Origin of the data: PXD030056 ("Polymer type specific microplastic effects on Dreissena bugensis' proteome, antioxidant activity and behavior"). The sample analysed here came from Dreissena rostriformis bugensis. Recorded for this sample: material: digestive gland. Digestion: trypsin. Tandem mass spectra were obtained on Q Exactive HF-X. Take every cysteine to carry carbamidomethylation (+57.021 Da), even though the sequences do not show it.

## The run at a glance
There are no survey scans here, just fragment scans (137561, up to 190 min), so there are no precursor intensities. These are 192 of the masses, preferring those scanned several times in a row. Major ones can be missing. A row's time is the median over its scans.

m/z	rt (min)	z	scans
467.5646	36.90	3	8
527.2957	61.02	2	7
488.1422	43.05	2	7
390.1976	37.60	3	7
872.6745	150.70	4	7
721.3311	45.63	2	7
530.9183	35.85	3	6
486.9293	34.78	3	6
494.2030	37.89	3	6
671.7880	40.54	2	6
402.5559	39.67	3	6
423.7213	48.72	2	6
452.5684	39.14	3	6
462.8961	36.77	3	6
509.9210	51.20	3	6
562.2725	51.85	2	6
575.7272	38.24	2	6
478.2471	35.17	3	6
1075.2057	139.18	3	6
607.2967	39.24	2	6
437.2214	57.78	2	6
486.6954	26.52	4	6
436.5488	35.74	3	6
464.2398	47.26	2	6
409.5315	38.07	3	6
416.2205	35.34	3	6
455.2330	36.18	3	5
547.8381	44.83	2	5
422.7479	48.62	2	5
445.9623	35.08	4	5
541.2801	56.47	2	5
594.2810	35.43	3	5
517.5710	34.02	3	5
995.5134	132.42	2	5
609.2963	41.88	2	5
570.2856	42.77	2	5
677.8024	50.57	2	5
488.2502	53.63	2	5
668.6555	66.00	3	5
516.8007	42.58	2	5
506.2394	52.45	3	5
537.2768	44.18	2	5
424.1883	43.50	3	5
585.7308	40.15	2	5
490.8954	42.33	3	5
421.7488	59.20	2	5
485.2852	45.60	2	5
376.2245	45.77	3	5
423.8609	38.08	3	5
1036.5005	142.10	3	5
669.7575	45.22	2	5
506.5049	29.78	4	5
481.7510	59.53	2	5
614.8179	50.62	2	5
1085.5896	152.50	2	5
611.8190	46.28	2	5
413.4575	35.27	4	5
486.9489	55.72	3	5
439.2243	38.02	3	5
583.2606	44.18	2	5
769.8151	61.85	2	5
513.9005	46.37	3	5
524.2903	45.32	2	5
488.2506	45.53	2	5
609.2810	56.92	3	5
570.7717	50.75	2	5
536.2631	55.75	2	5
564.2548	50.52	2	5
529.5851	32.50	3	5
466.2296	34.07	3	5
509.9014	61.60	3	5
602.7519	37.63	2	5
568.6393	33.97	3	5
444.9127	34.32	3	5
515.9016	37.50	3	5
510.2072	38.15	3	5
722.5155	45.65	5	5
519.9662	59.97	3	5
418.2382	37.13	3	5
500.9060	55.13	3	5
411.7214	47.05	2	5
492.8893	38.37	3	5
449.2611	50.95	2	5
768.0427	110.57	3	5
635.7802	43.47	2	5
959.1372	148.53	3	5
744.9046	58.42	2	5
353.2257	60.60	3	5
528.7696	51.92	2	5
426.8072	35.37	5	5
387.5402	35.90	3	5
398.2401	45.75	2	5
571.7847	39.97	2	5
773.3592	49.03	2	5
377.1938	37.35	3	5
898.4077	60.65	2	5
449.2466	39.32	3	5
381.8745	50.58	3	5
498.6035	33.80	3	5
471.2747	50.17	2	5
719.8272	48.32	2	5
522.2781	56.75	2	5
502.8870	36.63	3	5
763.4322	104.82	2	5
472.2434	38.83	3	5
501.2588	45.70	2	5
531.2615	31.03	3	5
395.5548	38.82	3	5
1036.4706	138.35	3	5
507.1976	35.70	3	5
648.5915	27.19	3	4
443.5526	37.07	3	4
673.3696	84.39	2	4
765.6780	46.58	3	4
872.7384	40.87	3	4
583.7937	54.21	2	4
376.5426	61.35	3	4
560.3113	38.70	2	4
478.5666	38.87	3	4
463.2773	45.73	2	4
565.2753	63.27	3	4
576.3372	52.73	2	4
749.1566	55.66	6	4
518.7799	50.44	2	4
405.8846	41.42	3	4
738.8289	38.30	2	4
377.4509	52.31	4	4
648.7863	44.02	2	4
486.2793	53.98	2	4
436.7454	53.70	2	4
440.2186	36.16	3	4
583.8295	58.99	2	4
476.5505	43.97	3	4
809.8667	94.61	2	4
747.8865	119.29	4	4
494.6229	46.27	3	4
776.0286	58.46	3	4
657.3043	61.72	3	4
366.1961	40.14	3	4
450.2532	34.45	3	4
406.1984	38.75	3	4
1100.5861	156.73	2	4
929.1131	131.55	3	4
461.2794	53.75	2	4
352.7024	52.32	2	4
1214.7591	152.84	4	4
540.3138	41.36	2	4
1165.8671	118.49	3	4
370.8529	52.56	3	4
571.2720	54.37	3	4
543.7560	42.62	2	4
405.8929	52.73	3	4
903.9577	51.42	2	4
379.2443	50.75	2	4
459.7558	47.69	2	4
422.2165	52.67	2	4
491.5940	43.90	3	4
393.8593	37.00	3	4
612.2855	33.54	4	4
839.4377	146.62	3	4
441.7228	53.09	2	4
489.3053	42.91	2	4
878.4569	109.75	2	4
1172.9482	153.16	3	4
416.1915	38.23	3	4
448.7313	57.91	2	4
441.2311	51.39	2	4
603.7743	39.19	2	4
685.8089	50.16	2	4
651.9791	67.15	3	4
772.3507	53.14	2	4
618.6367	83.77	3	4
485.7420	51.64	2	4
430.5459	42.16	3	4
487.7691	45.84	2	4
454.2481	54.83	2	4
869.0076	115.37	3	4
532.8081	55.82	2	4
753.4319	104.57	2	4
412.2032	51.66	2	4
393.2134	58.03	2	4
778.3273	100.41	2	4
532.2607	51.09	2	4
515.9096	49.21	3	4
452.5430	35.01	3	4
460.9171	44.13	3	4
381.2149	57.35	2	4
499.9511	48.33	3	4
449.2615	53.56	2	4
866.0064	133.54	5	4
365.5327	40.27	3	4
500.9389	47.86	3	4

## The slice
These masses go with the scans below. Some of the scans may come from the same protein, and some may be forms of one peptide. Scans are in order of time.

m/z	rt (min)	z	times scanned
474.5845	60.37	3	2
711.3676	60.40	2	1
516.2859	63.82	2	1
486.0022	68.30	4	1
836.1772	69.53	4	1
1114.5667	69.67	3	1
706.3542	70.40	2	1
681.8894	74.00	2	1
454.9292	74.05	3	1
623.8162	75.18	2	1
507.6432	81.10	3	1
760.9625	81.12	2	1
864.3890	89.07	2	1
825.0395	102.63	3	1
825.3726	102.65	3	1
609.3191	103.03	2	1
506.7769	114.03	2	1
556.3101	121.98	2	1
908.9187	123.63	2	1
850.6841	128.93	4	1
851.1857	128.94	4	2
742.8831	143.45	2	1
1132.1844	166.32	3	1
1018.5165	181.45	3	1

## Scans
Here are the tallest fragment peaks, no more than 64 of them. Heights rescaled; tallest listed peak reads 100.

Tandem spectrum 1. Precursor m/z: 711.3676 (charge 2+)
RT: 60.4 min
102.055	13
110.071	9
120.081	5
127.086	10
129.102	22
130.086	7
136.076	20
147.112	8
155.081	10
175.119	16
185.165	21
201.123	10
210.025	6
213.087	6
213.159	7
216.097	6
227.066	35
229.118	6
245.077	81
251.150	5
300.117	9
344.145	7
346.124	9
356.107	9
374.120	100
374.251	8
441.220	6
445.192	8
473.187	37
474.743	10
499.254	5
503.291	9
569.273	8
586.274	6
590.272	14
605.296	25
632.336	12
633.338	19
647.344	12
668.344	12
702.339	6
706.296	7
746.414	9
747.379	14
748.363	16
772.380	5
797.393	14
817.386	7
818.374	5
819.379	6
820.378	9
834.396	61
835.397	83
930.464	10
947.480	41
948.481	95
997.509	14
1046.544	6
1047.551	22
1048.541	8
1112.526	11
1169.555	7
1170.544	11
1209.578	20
Interpretation: VLPDSLEVQHER - 0.90
From: Lethal giant larvae homologue 2 domain-containing protein (DPMN_035225, A0A9D4RMQ0, Dreissena polymorpha)
Identified fragments:
175.119 → y1
441.220 → y3
569.273 → y4
668.344 → y5
797.393 → y6
997.509 → y8
499.254 → y8^2
1112.526 → y9
1209.578 → y10
605.296 → y10^2
213.159 → b2
185.165 → a2
102.055 → Imm-E
110.071 → Imm-H

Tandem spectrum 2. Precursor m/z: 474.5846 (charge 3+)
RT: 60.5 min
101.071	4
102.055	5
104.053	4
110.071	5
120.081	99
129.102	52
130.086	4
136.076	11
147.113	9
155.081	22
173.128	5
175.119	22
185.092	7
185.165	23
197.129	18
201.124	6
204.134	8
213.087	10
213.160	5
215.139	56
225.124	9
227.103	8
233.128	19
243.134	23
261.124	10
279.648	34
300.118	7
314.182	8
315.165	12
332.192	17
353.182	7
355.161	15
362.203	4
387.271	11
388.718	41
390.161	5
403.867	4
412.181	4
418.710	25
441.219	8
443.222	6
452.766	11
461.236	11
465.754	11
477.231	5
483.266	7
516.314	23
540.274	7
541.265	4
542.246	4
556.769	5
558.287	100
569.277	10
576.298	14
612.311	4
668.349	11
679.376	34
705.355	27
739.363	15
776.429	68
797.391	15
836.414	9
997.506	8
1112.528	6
Same neutral mass as scan 1, in a different charge state and at about the same time. Recurring here: that scan's b2, y1, y3, y4, y5, y6, y8 and y9.
Interpretation: VLPDSLEVQHER - 0.90
From: Lethal giant larvae homologue 2 domain-containing protein (DPMN_035225, A0A9D4RMQ0, Dreissena polymorpha)
Identified fragments:
175.119 → y1
441.219 → y3
569.277 → y4
668.349 → y5
797.391 → y6
997.506 → y8
1112.528 → y9
556.769 → y9^2
403.867 → y10^3
213.160 → b2
185.165 → a2
101.071 → Imm-Q
102.055 → Imm-E
110.071 → Imm-H

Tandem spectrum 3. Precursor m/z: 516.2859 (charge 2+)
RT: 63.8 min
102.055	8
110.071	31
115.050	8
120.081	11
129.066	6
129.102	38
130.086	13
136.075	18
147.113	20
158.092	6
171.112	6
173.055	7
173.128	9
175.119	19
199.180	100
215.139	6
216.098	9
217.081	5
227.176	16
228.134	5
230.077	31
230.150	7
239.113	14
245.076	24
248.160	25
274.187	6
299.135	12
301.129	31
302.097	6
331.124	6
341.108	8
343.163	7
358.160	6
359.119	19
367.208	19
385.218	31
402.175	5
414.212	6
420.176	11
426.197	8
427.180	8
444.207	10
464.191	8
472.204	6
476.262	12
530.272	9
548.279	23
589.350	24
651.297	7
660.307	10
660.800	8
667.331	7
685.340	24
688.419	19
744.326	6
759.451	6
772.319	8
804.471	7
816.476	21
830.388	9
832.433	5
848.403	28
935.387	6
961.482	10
Interpretation: TNGAVIMAVR - 0.90
From: Redox-regulatory protein FAM213A (DPMN_026061, A0A9D4RD44, Dreissena polymorpha)
Identified fragments:
175.119 → y1
274.187 → y2
476.262 → y4
589.350 → y5
688.419 → y6
759.451 → y7
816.476 → y8
216.098 → b2
158.092 → y1-NH3
426.197 → b5-NH3

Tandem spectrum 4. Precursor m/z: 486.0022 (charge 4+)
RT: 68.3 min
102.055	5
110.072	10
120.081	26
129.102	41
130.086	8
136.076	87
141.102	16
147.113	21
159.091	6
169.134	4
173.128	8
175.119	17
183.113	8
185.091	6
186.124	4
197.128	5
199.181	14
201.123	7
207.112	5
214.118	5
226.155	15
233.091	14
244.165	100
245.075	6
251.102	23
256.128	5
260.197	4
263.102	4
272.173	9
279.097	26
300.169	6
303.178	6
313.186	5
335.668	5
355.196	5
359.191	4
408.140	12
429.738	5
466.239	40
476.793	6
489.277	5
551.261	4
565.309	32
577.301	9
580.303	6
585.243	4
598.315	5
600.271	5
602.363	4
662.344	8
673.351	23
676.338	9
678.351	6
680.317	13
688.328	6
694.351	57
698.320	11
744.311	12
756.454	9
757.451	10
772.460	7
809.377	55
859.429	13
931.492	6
Interpretation: LNEHGFPSKPSAVAFDPK - 0.90
From: Lethal giant larvae homologue 2 domain-containing protein (DPMN_035225, A0A9D4RMQ0, Dreissena polymorpha)
Identified fragments:
147.113 → y1
244.165 → y2
359.191 → y3
577.301 → y5
931.492 → y9
466.239 → y9^2
551.261 → b5
698.320 → b6
129.102 → y1-H2O
130.086 → y1-NH3
226.155 → y2-H2O
565.309 → y11-NH3^2
680.317 → b6-H2O
256.128 → PSA internal
313.186 → PSK internal
355.196 → PSAV internal
102.055 → Imm-E
110.072 → Imm-H
120.081 → Imm-F

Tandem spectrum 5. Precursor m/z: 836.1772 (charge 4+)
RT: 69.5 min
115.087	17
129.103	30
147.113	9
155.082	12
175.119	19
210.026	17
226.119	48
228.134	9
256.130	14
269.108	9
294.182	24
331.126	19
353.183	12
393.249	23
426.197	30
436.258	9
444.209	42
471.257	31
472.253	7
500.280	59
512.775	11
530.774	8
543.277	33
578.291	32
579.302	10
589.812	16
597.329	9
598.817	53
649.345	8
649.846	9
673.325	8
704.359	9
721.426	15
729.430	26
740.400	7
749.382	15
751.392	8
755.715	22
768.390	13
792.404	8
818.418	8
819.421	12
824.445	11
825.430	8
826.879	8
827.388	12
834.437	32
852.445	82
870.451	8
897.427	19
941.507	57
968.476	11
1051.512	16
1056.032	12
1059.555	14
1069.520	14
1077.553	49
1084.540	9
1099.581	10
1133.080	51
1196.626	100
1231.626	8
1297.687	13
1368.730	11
Interpretation: KIEEPPGTPQPGPSTSAGIEATPGTPDTKPVER - 0.99
From: Lethal giant larvae homologue 2 domain-containing protein (DPMN_035225, A0A9D4RMQ0, Dreissena polymorpha)
Identified fragments:
175.119 → y1
729.430 → y6
941.507 → y8
471.257 → y8^2
1099.581 → y10
1196.626 → y11
598.817 → y11^2
1297.687 → y12
649.345 → y12^2
1368.730 → y13
749.382 → y14^2
834.437 → y16^2
1056.032 → y21^2
704.359 → y21^3
1084.540 → y22^2
1133.080 → y23^2
755.715 → y23^3
500.280 → b4
597.329 → b5
751.392 → b7
852.445 → b8
1077.553 → b10
1231.626 → b12
512.775 → y9-H2O^2
589.812 → y11-H2O^2
825.430 → y16-H2O^2
579.302 → b5-H2O
1059.555 → b10-H2O
530.774 → b10-NH3^2
155.082 → PG internal
226.119 → PQ internal
256.130 → PGT internal
353.183 → PPGT internal
444.209 → PSTSA internal
578.291 → PPGTPQ internal
649.846 → y12^2 13C

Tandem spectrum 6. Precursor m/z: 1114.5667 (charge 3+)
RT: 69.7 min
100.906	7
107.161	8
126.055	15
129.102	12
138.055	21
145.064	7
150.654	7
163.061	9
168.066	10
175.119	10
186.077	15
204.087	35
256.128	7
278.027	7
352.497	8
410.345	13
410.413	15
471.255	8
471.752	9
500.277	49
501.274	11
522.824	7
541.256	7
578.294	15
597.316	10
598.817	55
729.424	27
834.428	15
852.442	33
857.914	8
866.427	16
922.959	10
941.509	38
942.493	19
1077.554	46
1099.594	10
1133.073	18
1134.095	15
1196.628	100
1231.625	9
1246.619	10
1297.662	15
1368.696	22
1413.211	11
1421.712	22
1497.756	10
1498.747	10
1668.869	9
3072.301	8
Same neutral mass as scan 5, in a different charge state and at about the same time. Shared peaks include scan 5's y8, y8^2, y10, y11, y11^2, y12, y16^2 and y23^2.
Interpretation: KIEEPPGTPQPGPSTSAGIEATPGTPDTKPVER - 0.99
From: Lethal giant larvae homologue 2 domain-containing protein (DPMN_035225, A0A9D4RMQ0, Dreissena polymorpha)
Identified fragments:
175.119 → y1
729.424 → y6
941.509 → y8
471.255 → y8^2
1099.594 → y10
1196.628 → y11
598.817 → y11^2
1297.662 → y12
1368.696 → y13
1497.756 → y14
834.428 → y16^2
1133.073 → y23^2
500.277 → b4
597.316 → b5
852.442 → b8
1077.554 → b10
1231.625 → b12
866.427 → b18^2
922.959 → b19^2
1421.712 → b29^2
1498.747 → b15-H2O
857.914 → b18-NH3^2
1413.211 → b29-NH3^2
256.128 → PGT internal
578.294 → PPGTPQ internal

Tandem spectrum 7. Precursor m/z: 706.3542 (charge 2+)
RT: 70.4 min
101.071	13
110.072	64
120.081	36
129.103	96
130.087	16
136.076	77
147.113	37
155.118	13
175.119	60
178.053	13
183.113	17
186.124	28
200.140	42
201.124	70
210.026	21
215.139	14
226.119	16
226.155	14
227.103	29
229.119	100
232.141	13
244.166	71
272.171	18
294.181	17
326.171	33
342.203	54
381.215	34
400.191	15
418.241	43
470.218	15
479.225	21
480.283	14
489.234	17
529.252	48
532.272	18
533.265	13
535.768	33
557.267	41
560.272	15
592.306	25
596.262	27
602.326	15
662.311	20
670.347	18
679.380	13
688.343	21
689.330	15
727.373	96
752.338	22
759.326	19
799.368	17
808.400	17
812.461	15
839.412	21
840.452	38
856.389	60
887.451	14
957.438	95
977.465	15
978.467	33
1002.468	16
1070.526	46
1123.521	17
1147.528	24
Interpretation: DLLLTGHEDGSVR - 0.90
From: Lethal giant larvae homologue 2 domain-containing protein (DPMN_035225, A0A9D4RMQ0, Dreissena polymorpha)
Identified fragments:
175.119 → y1
418.241 → y4
533.265 → y5
662.311 → y6
799.368 → y7
400.191 → y7^2
856.389 → y8
957.438 → y9
479.225 → y9^2
1070.526 → y10
535.768 → y10^2
592.306 → y11^2
229.119 → b2
342.203 → b3
470.218 → y9-H2O^2
201.124 → a2
110.072 → Imm-H

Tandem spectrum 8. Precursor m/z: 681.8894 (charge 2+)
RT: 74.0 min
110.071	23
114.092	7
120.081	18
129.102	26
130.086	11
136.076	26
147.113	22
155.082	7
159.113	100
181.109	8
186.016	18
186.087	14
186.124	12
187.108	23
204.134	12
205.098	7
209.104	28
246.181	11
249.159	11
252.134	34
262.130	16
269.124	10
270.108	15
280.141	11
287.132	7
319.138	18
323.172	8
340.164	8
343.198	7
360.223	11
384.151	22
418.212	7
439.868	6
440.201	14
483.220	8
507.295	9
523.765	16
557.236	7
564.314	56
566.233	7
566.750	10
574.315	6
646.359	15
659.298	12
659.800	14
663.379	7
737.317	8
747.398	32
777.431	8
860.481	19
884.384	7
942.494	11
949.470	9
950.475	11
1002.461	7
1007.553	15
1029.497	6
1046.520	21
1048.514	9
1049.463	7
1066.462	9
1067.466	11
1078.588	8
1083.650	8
Interpretation: HAAPVISIGVVDGK - 0.90
From: Lethal giant larvae homologue 2 domain-containing protein (DPMN_035225, A0A9D4RMQ0, Dreissena polymorpha)
Identified fragments:
147.113 → y1
204.134 → y2
574.315 → y6
1083.650 → y11
209.104 → b2
280.141 → b3
129.102 → y1-H2O
130.086 → y1-NH3
186.124 → y2-H2O
187.108 → y2-NH3
262.130 → b3-H2O
181.109 → a2
110.071 → Imm-H
Probably co-isolated: GQTAFITGGGTGLGK, 2+, precursor 682.86. Ions: b2 186.087, y9 747.398, y10 860.481, y11 1007.553, b12 1048.514, y12 1078.588

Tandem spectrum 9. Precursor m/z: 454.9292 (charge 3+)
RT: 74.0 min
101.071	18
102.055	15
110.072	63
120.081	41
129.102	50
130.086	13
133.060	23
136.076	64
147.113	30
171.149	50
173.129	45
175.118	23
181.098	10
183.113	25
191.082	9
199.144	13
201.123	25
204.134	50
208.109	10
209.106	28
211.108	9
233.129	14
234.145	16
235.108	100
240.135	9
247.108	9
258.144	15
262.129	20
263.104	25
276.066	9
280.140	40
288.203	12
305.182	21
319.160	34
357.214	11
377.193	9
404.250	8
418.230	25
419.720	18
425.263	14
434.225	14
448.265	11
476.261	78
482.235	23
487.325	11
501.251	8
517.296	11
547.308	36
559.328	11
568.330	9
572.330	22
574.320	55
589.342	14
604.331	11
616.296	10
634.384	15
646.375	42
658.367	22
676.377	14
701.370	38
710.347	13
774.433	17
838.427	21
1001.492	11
Same neutral mass as scan 8, at another charge and at about the same time. Recurring here: that scan's b2, b3, y1, y2 and y6.
Interpretation: HAAPVISIGVVDGK - 0.99
From: Lethal giant larvae homologue 2 domain-containing protein (DPMN_035225, A0A9D4RMQ0, Dreissena polymorpha)
Identified fragments:
147.113 → y1
204.134 → y2
319.160 → y3
418.230 → y4
517.296 → y5
574.320 → y6
774.433 → y8
209.106 → b2
280.140 → b3
377.193 → b4
476.261 → b5
589.342 → b6
676.377 → b7
129.102 → y1-H2O
130.086 → y1-NH3
262.129 → b3-H2O
658.367 → b7-H2O
448.265 → a5
240.135 → AAP internal
258.144 → SIG internal
357.214 → SIGV internal
110.072 → Imm-H

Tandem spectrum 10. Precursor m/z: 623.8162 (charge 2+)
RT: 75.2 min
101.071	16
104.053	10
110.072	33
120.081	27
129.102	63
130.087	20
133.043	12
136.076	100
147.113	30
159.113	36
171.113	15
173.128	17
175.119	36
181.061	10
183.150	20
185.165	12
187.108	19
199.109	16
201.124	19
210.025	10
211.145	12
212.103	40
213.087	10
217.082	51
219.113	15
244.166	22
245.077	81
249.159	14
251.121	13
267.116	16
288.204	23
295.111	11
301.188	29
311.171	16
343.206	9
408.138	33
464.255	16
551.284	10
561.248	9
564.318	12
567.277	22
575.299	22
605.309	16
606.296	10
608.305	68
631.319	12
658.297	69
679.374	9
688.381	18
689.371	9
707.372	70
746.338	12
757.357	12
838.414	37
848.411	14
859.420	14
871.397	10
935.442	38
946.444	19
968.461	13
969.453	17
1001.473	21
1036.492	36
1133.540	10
Interpretation: LPTSCLTMAPR - 0.99
From: Serine/threonine-protein kinase PLK (DPMN_053528, A0A9D4CMY7, Dreissena polymorpha)
Identified fragments:
175.119 → y1
343.206 → y3
575.299 → y5
688.381 → y6
848.411 → y7
935.442 → y8
1036.492 → y9
1133.540 → y10
567.277 → y10^2
211.145 → b2
183.150 → a2
104.053 → Imm-M
133.043 → Imm-C(cam)

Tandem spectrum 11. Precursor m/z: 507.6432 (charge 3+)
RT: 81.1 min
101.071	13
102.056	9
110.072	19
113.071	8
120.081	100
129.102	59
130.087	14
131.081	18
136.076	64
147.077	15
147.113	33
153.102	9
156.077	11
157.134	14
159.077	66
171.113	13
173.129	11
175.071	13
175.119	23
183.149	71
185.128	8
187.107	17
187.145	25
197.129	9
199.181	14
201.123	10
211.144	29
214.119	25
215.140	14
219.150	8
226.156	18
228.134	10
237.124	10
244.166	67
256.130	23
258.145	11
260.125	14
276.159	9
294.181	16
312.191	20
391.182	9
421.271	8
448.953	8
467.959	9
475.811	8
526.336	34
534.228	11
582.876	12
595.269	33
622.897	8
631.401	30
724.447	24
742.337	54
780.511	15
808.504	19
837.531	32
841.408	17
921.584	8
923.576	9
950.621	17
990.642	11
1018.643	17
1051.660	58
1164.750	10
Interpretation: TGTPITLLNRPIPK - 0.99
From: Uncharacterized protein (DPMN_004445, A0A9D4RTJ9, Dreissena polymorpha)
Identified fragments:
147.113 → y1
244.166 → y2
724.447 → y6
837.531 → y7
950.621 → y8
475.811 → y8^2
1051.660 → y9
526.336 → y9^2
1164.750 → y10
582.876 → y10^2
631.401 → y11^2
421.271 → y11^3
159.077 → b2
260.125 → b3
129.102 → y1-H2O
130.087 → y1-NH3
226.156 → y2-H2O
622.897 → y11-NH3^2
131.081 → a2
256.130 → GTP internal
294.181 → TPI-H2O internal
312.191 → TPI internal

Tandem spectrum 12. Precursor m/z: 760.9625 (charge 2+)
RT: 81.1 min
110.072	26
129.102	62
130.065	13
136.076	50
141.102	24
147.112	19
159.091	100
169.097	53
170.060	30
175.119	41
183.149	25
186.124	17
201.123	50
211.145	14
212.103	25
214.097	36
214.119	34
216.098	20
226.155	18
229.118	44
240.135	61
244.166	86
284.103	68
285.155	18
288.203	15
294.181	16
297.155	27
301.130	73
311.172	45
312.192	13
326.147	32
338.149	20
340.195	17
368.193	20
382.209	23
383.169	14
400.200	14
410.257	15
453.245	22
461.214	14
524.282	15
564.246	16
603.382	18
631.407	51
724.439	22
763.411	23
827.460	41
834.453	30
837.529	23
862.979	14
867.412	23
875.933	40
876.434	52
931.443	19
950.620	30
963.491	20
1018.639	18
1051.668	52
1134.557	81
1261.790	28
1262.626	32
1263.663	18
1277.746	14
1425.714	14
The same neutral mass as scan 11, in a different charge state and at about the same time. The peaks in common include that scan's y1, y2, y6, y7, y8, y9 and y11^2.
Interpretation: TGTPITLLNRPIPK - 0.99
From: Uncharacterized protein (DPMN_004445, A0A9D4RTJ9, Dreissena polymorpha)
Identified fragments:
147.112 → y1
244.166 → y2
724.439 → y6
837.529 → y7
950.620 → y8
1051.668 → y9
1261.790 → y11
631.407 → y11^2
1277.746 → b12
129.102 → y1-H2O
226.155 → y2-H2O

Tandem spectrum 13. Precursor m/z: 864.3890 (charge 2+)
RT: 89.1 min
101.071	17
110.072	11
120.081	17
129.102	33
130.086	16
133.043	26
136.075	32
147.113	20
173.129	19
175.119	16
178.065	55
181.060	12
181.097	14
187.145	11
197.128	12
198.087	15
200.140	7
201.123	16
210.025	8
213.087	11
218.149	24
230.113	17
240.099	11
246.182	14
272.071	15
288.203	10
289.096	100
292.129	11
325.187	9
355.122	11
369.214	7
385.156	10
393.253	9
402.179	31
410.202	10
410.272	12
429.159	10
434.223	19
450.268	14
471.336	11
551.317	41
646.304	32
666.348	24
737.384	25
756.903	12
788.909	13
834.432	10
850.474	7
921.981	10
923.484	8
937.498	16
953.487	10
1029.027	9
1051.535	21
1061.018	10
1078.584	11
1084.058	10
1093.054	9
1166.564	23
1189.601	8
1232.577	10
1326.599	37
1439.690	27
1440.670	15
Interpretation: CQLCDNSLADTGFVK - 0.99
From: LIM zinc-binding domain-containing protein (DPMN_151155, A0A9D4J712, Dreissena polymorpha)
Identified fragments:
147.113 → y1
246.182 → y2
393.253 → y3
450.268 → y4
551.317 → y5
666.348 → y6
737.384 → y7
850.474 → y8
937.498 → y9
1051.535 → y10
1166.564 → y11
1326.599 → y12
1439.690 → y13
289.096 → b2
402.179 → b3
129.102 → y1-H2O
130.086 → y1-NH3
272.071 → b2-NH3
385.156 → b3-NH3
133.043 → a1
173.129 → SL-CO internal
201.123 → SL internal
101.071 → Imm-Q
120.081 → Imm-F

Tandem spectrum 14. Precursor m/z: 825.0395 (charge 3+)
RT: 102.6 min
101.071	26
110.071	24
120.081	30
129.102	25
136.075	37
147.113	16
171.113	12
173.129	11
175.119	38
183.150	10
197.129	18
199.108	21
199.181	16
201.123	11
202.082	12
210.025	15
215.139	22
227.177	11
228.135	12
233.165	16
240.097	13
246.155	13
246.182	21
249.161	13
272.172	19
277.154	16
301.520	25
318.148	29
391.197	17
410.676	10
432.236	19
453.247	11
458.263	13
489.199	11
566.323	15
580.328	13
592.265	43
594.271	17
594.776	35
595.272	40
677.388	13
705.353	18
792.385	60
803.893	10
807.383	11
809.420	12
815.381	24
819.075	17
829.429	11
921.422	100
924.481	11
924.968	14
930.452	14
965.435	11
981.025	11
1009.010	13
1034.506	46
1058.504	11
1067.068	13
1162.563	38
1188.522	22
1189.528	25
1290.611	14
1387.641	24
Interpretation: ASNSEQTYNSTQQLESLCWAR - 0.99
From: Lethal giant larvae homologue 2 domain-containing protein (DPMN_035225, A0A9D4RMQ0, Dreissena polymorpha)
Identified fragments:
175.119 → y1
246.155 → y2
432.236 → y3
592.265 → y4
705.353 → y5
792.385 → y6
921.422 → y7
1034.506 → y8
1162.563 → y9
1290.611 → y10
489.199 → b5
101.071 → Imm-Q
136.075 → Imm-Y

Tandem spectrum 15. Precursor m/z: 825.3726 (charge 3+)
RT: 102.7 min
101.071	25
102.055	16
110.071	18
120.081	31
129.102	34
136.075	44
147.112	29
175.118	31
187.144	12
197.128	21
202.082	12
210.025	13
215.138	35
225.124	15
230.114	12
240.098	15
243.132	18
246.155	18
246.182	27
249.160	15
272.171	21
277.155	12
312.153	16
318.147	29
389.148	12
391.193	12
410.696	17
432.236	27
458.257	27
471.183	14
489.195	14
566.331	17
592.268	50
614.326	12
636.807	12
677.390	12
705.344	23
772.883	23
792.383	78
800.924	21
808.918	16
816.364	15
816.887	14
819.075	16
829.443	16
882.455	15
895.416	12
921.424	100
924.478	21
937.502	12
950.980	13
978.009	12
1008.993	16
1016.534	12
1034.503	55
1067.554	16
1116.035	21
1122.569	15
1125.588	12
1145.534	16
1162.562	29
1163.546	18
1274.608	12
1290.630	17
Interpretation: ASNSEQTYNSTQQLESLCWAR isolated at M+1 - 0.95
From: Lethal giant larvae homologue 2 domain-containing protein (DPMN_035225, A0A9D4RMQ0, Dreissena polymorpha)
Identified fragments:
175.118 → y1
246.155 → y2
432.236 → y3
592.268 → y4
705.344 → y5
792.383 → y6
921.424 → y7
1034.503 → y8
1162.562 → y9
1290.630 → y10
489.195 → b5
1145.534 → y9-NH3
636.807 → y10-H2O^2
471.183 → b5-H2O
101.071 → Imm-Q
102.055 → Imm-E
136.075 → Imm-Y

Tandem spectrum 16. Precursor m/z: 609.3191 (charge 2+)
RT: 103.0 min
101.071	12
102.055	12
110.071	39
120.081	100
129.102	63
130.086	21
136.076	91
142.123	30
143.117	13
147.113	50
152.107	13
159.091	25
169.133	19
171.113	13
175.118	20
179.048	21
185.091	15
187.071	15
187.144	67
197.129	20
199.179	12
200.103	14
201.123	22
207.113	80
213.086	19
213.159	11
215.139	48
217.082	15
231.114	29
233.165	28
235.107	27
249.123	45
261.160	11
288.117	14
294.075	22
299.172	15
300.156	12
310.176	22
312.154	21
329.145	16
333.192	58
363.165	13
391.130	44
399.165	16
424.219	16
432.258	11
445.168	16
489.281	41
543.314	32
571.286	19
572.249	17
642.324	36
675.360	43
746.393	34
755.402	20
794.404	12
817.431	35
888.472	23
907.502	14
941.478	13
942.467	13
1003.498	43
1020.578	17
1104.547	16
Interpretation: LTDAAAWGVWK - 0.99
From: Uncharacterized protein (DPMN_004445, A0A9D4RTJ9, Dreissena polymorpha)
Identified fragments:
147.113 → y1
333.192 → y2
432.258 → y3
489.281 → y4
675.360 → y5
746.393 → y6
817.431 → y7
888.472 → y8
1003.498 → y9
1104.547 → y10
215.139 → b2
129.102 → y1-H2O
130.086 → y1-NH3
197.129 → b2-H2O
312.154 → b3-H2O
187.144 → a2
288.117 → TDA internal
329.145 → DAAA internal
159.091 → Imm-W
Probably co-isolated: EFADIAFNYK, 2+, precursor 609.29. Ions: y2 310.176, y3 424.219, y4 571.286, y5 642.324, y8 941.478

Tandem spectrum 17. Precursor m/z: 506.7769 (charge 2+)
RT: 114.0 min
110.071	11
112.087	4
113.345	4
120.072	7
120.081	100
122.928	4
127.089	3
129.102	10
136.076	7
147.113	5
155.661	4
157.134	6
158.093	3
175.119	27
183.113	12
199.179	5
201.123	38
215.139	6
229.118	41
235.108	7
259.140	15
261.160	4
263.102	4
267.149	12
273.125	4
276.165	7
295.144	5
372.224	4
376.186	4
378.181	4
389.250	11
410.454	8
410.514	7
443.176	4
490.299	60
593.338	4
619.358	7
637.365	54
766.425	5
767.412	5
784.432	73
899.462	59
Interpretation: IDFFTITR - 0.99
From: Lethal giant larvae homologue 2 domain-containing protein (DPMN_035225, A0A9D4RMQ0, Dreissena polymorpha)
Identified fragments:
175.119 → y1
276.165 → y2
389.250 → y3
490.299 → y4
637.365 → y5
784.432 → y6
899.462 → y7
229.118 → b2
376.186 → b3
158.093 → y1-NH3
259.140 → y2-NH3
372.224 → y3-NH3
619.358 → y5-H2O
766.425 → y6-H2O
767.412 → y6-NH3
201.123 → a2
215.139 → TI internal
235.108 → DF-CO internal
263.102 → DF internal
267.149 → FF-CO internal
295.144 → FF internal
112.087 → Imm-R-NH3
120.081 → Imm-F

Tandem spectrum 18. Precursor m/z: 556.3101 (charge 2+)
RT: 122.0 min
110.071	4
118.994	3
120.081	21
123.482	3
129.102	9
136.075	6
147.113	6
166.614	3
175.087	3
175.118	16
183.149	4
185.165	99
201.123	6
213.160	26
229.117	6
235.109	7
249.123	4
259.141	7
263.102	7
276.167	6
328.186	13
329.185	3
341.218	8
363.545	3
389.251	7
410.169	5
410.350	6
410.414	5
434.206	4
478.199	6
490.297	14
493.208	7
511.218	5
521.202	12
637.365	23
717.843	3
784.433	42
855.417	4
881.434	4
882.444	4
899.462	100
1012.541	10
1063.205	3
Compared with scan 17, this peptide measures about 99.07 Da heavier. The peaks in common include that scan's y1, y2, y3, y4, y5, y6 and y7. Shifted by that mass: scan 17's b2 to 328.186 (b3 here).
Interpretation: VIDFFTITR - 0.99
From: Lethal giant larvae homologue 2 domain-containing protein (DPMN_035225, A0A9D4RMQ0, Dreissena polymorpha)
Identified fragments:
175.118 → y1
276.167 → y2
389.251 → y3
490.297 → y4
637.365 → y5
784.433 → y6
899.462 → y7
1012.541 → y8
213.160 → b2
328.186 → b3
259.141 → y2-NH3
185.165 → a2
201.123 → ID-CO internal
229.117 → ID internal
235.109 → DF-CO internal
249.123 → FT internal
263.102 → DF internal
410.169 → DFF internal
511.218 → DFFT internal
120.081 → Imm-F

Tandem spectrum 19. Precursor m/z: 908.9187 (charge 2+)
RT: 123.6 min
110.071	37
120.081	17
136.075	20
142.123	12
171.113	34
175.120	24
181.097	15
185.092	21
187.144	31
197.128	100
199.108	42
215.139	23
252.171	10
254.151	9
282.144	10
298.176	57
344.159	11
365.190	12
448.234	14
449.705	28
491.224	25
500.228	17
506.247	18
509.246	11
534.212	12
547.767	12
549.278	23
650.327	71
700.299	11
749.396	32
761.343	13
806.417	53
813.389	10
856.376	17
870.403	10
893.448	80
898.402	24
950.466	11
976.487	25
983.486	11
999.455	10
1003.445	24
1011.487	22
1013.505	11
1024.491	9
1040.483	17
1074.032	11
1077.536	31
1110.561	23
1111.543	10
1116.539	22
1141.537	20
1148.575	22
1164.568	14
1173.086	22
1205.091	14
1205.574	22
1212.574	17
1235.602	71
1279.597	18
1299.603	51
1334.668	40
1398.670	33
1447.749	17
Interpretation: FGQGFYLFSSSEYQR isolated at M+1 - 0.75
From: Lethal giant larvae homologue 2 domain-containing protein (DPMN_035225, A0A9D4RMQ0, Dreissena polymorpha), if the peptide is right
Identified fragments:
175.120 → y1
856.376 → y7
1003.445 → y8
1116.539 → y9
1279.597 → y10
700.299 → b6
813.389 → b7
120.081 → Imm-F
136.075 → Imm-Y

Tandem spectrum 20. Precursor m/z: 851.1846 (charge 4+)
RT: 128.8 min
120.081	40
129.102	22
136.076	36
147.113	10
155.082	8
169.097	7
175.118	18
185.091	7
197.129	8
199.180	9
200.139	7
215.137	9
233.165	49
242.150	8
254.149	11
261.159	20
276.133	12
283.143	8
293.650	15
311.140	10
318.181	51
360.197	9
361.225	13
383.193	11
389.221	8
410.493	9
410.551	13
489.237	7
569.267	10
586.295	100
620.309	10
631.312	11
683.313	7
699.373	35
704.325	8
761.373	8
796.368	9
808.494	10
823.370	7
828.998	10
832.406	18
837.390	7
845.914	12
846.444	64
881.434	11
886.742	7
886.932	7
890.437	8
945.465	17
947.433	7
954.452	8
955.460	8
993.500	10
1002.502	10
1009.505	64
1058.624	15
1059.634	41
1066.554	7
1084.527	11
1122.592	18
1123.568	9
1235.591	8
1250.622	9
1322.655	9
Interpretation: IFGAPGVEWTGQHKEDVQVAQLYFLPEQGR isolated at M+2 - 0.85
From: Lethal giant larvae homologue 2 domain-containing protein (DPMN_035225, A0A9D4RMQ0, Dreissena polymorpha)
Identified fragments:
175.118 → y1
360.197 → y3
489.237 → y4
586.295 → y5
293.650 → y5^2
699.373 → y6
846.444 → y7
1009.505 → y8
1122.592 → y9
261.159 → b2
318.181 → b3
389.221 → b4
569.267 → y5-NH3
233.165 → a2
361.225 → a4
155.082 → PG internal
169.097 → AP internal
242.150 → QL internal
254.149 → PGV internal
276.133 → FGA internal
283.143 → YF-CO internal
311.140 → YF internal
383.193 → PGVE internal
120.081 → Imm-F
136.076 → Imm-Y

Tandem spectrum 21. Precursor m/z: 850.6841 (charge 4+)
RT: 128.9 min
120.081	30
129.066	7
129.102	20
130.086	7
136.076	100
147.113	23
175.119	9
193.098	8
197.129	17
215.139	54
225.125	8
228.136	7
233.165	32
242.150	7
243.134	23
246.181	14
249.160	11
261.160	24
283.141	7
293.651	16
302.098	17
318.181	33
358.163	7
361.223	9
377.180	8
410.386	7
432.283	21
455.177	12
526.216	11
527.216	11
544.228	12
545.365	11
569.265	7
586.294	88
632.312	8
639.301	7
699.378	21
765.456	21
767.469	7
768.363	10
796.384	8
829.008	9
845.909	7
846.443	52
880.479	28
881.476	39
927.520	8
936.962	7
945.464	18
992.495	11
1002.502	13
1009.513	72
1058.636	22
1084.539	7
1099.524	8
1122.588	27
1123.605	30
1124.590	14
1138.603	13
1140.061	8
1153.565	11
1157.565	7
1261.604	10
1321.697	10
Interpretation: IFGAPGVEWTGQHKEDVQVAQLYFLPEQGR - 0.90
From: Lethal giant larvae homologue 2 domain-containing protein (DPMN_035225, A0A9D4RMQ0, Dreissena polymorpha)
Identified fragments:
175.119 → y1
586.294 → y5
293.651 → y5^2
699.378 → y6
846.443 → y7
1009.513 → y8
1122.588 → y9
1321.697 → y11
261.160 → b2
318.181 → b3
569.265 → y5-NH3
233.165 → a2
129.066 → GA internal
228.136 → VQ internal
242.150 → QL internal
283.141 → GAPG internal
120.081 → Imm-F
136.076 → Imm-Y

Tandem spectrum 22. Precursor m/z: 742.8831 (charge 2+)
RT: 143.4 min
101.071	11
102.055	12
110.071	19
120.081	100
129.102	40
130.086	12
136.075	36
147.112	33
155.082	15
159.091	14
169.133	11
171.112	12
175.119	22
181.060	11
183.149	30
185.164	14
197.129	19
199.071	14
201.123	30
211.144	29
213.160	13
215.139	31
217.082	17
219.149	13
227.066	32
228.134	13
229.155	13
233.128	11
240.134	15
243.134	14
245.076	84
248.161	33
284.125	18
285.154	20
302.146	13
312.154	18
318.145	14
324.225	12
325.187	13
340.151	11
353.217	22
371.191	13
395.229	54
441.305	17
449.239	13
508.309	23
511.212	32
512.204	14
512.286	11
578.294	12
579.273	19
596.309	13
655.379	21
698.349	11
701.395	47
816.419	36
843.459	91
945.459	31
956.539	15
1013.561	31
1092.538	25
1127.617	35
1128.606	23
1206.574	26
Interpretation: EDINGITSFLFTK - 0.99
From: Lethal giant larvae homologue 2 domain-containing protein (DPMN_035225, A0A9D4RMQ0, Dreissena polymorpha)
Identified fragments:
147.112 → y1
248.161 → y2
395.229 → y3
508.309 → y4
655.379 → y5
843.459 → y7
956.539 → y8
1013.561 → y9
1127.617 → y10
245.076 → b2
129.102 → y1-H2O
130.086 → y1-NH3
227.066 → b2-H2O
340.151 → b3-H2O
511.212 → b5-H2O
512.204 → b5-NH3
102.055 → a1
217.082 → a2
171.112 → GI internal
197.129 → IT-H2O internal
215.139 → IT internal
228.134 → IN internal
285.154 → ING internal
449.239 → ITSF internal
120.081 → Imm-F

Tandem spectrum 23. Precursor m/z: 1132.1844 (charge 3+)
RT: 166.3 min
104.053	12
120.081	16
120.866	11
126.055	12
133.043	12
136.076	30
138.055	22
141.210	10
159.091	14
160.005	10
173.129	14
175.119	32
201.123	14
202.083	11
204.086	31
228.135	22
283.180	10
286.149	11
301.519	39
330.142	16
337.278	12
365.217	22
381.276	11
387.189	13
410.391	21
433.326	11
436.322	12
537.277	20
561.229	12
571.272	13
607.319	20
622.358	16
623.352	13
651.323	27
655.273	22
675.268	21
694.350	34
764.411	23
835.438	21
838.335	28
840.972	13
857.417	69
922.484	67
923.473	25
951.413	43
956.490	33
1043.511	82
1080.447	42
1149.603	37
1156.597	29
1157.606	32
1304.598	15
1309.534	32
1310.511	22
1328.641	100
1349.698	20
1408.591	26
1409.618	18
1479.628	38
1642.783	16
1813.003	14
Interpretation: SRSDDNYLENDVACLSN[Deamidated]LGELSVYSMATLR isolated at M+1 - 0.75; or SRSDDNYLENDVACLSNLGELSVYSMATLR isolated at M+2 - 0.15
A deamidated peptide is hard to tell from a heavier isotope of the unmodified one.
From: Lethal giant larvae homologue 2 domain-containing protein (DPMN_035225, A0A9D4RMQ0, Dreissena polymorpha)
Identified fragments (top candidate):
175.119 → y1
561.229 → b5
675.268 → b6
838.335 → b7
951.413 → b8
1080.447 → b9
1309.534 → b11
655.273 → b11^2
1408.591 → b12
1479.628 → b13
922.484 → y8-H2O
923.473 → y8-NH3
387.189 → GELS internal
104.053 → Imm-M
133.043 → Imm-C(cam)
136.076 → Imm-Y

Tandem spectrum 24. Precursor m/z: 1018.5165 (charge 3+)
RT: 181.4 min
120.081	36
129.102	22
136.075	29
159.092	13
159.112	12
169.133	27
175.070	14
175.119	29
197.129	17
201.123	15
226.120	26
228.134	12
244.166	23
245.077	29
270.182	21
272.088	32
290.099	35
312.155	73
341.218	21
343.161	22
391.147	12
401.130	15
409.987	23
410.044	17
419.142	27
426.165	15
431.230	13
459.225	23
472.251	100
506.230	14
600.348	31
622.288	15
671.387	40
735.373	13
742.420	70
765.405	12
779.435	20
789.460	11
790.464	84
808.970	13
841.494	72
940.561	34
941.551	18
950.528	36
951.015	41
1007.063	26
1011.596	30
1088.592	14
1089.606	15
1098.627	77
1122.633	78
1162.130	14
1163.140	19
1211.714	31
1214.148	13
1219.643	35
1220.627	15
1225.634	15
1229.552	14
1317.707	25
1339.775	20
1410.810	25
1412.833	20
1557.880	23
Interpretation: SSDEPVDFYLNDLFAQLSAVVAAKPAER isolated at M+1 - 0.99
From: Serine/threonine-protein kinase PLK (DPMN_053528, A0A9D4CMY7, Dreissena polymorpha)
Identified fragments:
175.119 → y1
472.251 → y4
600.348 → y5
671.387 → y6
742.420 → y7
841.494 → y8
940.561 → y9
1011.596 → y10
1098.627 → y11
1211.714 → y12
1339.775 → y13
1410.810 → y14
1557.880 → y15
779.435 → y15^2
950.528 → y18^2
1007.063 → y19^2
1088.592 → y20^2
1162.130 → y21^2
1219.643 → y22^2
1317.707 → y24^2
175.070 → b2
290.099 → b3
419.142 → b4
272.088 → b3-H2O
401.130 → b4-H2O
391.147 → a4
169.133 → PV-CO internal
197.129 → PV internal
201.123 → LS internal
228.134 → LN internal
245.077 → DE internal
270.182 → AVV internal
312.155 → PVD internal
341.218 → AVVA internal
343.161 → LND internal
426.165 → DFY internal
459.225 → PVDF internal
622.288 → PVDFY internal
735.373 → PVDFYL internal
120.081 → Imm-F
136.075 → Imm-Y

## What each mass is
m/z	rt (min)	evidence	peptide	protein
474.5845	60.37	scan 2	VLPDSLEVQHER	Lethal giant larvae homologue 2 domain-containing protein (A0A9D4RMQ0)
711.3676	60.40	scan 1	VLPDSLEVQHER	Lethal giant larvae homologue 2 domain-containing protein (A0A9D4RMQ0)
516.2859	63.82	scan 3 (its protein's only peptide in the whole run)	TNGAVIMAVR	Redox-regulatory protein FAM213A (A0A9D4RD44) (rests on one peptide)
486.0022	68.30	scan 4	LNEHGFPSKPSAVAFDPK	Lethal giant larvae homologue 2 domain-containing protein (A0A9D4RMQ0)
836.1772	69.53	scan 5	KIEEPPGTPQPGPSTSAGIEATPGTPDTKPVER	Lethal giant larvae homologue 2 domain-containing protein (A0A9D4RMQ0)
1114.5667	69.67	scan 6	KIEEPPGTPQPGPSTSAGIEATPGTPDTKPVER	Lethal giant larvae homologue 2 domain-containing protein (A0A9D4RMQ0)
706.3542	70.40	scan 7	DLLLTGHEDGSVR	Lethal giant larvae homologue 2 domain-containing protein (A0A9D4RMQ0)
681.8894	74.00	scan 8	HAAPVISIGVVDGK	Lethal giant larvae homologue 2 domain-containing protein (A0A9D4RMQ0)
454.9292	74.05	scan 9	HAAPVISIGVVDGK	Lethal giant larvae homologue 2 domain-containing protein (A0A9D4RMQ0)
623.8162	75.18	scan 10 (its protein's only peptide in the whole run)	LPTSCLTMAPR	Serine/threonine-protein kinase PLK (A0A9D4CMY7) (rests on one peptide)
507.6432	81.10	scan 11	TGTPITLLNRPIPK	Uncharacterized protein (A0A9D4RTJ9)
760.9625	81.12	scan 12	TGTPITLLNRPIPK	Uncharacterized protein (A0A9D4RTJ9)
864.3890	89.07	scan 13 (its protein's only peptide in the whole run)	CQLCDNSLADTGFVK	LIM zinc-binding domain-containing protein (A0A9D4J712) (rests on one peptide)
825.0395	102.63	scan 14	ASNSEQTYNSTQQLESLCWAR	Lethal giant larvae homologue 2 domain-containing protein (A0A9D4RMQ0)
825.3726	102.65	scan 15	ASNSEQTYNSTQQLESLCWAR isolated at M+1	Lethal giant larvae homologue 2 domain-containing protein (A0A9D4RMQ0)
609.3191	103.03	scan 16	LTDAAAWGVWK	Uncharacterized protein (A0A9D4RTJ9)
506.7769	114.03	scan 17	IDFFTITR	Lethal giant larvae homologue 2 domain-containing protein (A0A9D4RMQ0)
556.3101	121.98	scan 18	VIDFFTITR	Lethal giant larvae homologue 2 domain-containing protein (A0A9D4RMQ0)
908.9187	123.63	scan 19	FGQGFYLFSSSEYQR isolated at M+1 (uncertain)	Lethal giant larvae homologue 2 domain-containing protein (A0A9D4RMQ0), if the peptide is right
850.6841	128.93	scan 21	IFGAPGVEWTGQHKEDVQVAQLYFLPEQGR	Lethal giant larvae homologue 2 domain-containing protein (A0A9D4RMQ0)
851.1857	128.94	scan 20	IFGAPGVEWTGQHKEDVQVAQLYFLPEQGR isolated at M+2	Lethal giant larvae homologue 2 domain-containing protein (A0A9D4RMQ0)
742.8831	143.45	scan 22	EDINGITSFLFTK	Lethal giant larvae homologue 2 domain-containing protein (A0A9D4RMQ0)
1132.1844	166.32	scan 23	SRSDDNYLENDVACLSN[Deamidated]LGELSVYSMATLR isolated at M+1 (uncertain)	Lethal giant larvae homologue 2 domain-containing protein (A0A9D4RMQ0)
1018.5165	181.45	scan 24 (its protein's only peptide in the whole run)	SSDEPVDFYLNDLFAQLSAVVAAKPAER isolated at M+1	Serine/threonine-protein kinase PLK (A0A9D4CMY7) (rests on one peptide)

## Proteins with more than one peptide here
- Scans 1, 2, 4, 5, 6, 7, 8, 9, 14, 15, 17, 18, 20, 21, 22 and 23: 11 peptides of Lethal giant larvae homologue 2 domain-containing protein (DPMN_035225, A0A9D4RMQ0, Dreissena polymorpha). These scans cover residues 29-46, 61-90, 217-237, 326-334, 436-448, 677-709, 783-796, 799-810, 864-893 and 904-916 of its 1100 residues. Scan 19 may belong here too.
- Scans 10 and 24: 2 peptides of Serine/threonine-protein kinase PLK (DPMN_053528, A0A9D4CMY7, Dreissena polymorpha). These scans cover residues 290-300 and 359-386 of its 602 residues.
- Scans 11, 12 and 16: 2 peptides of Uncharacterized protein (DPMN_004445, A0A9D4RTJ9, Dreissena polymorpha). These scans cover residues 180-204 of its 230 residues.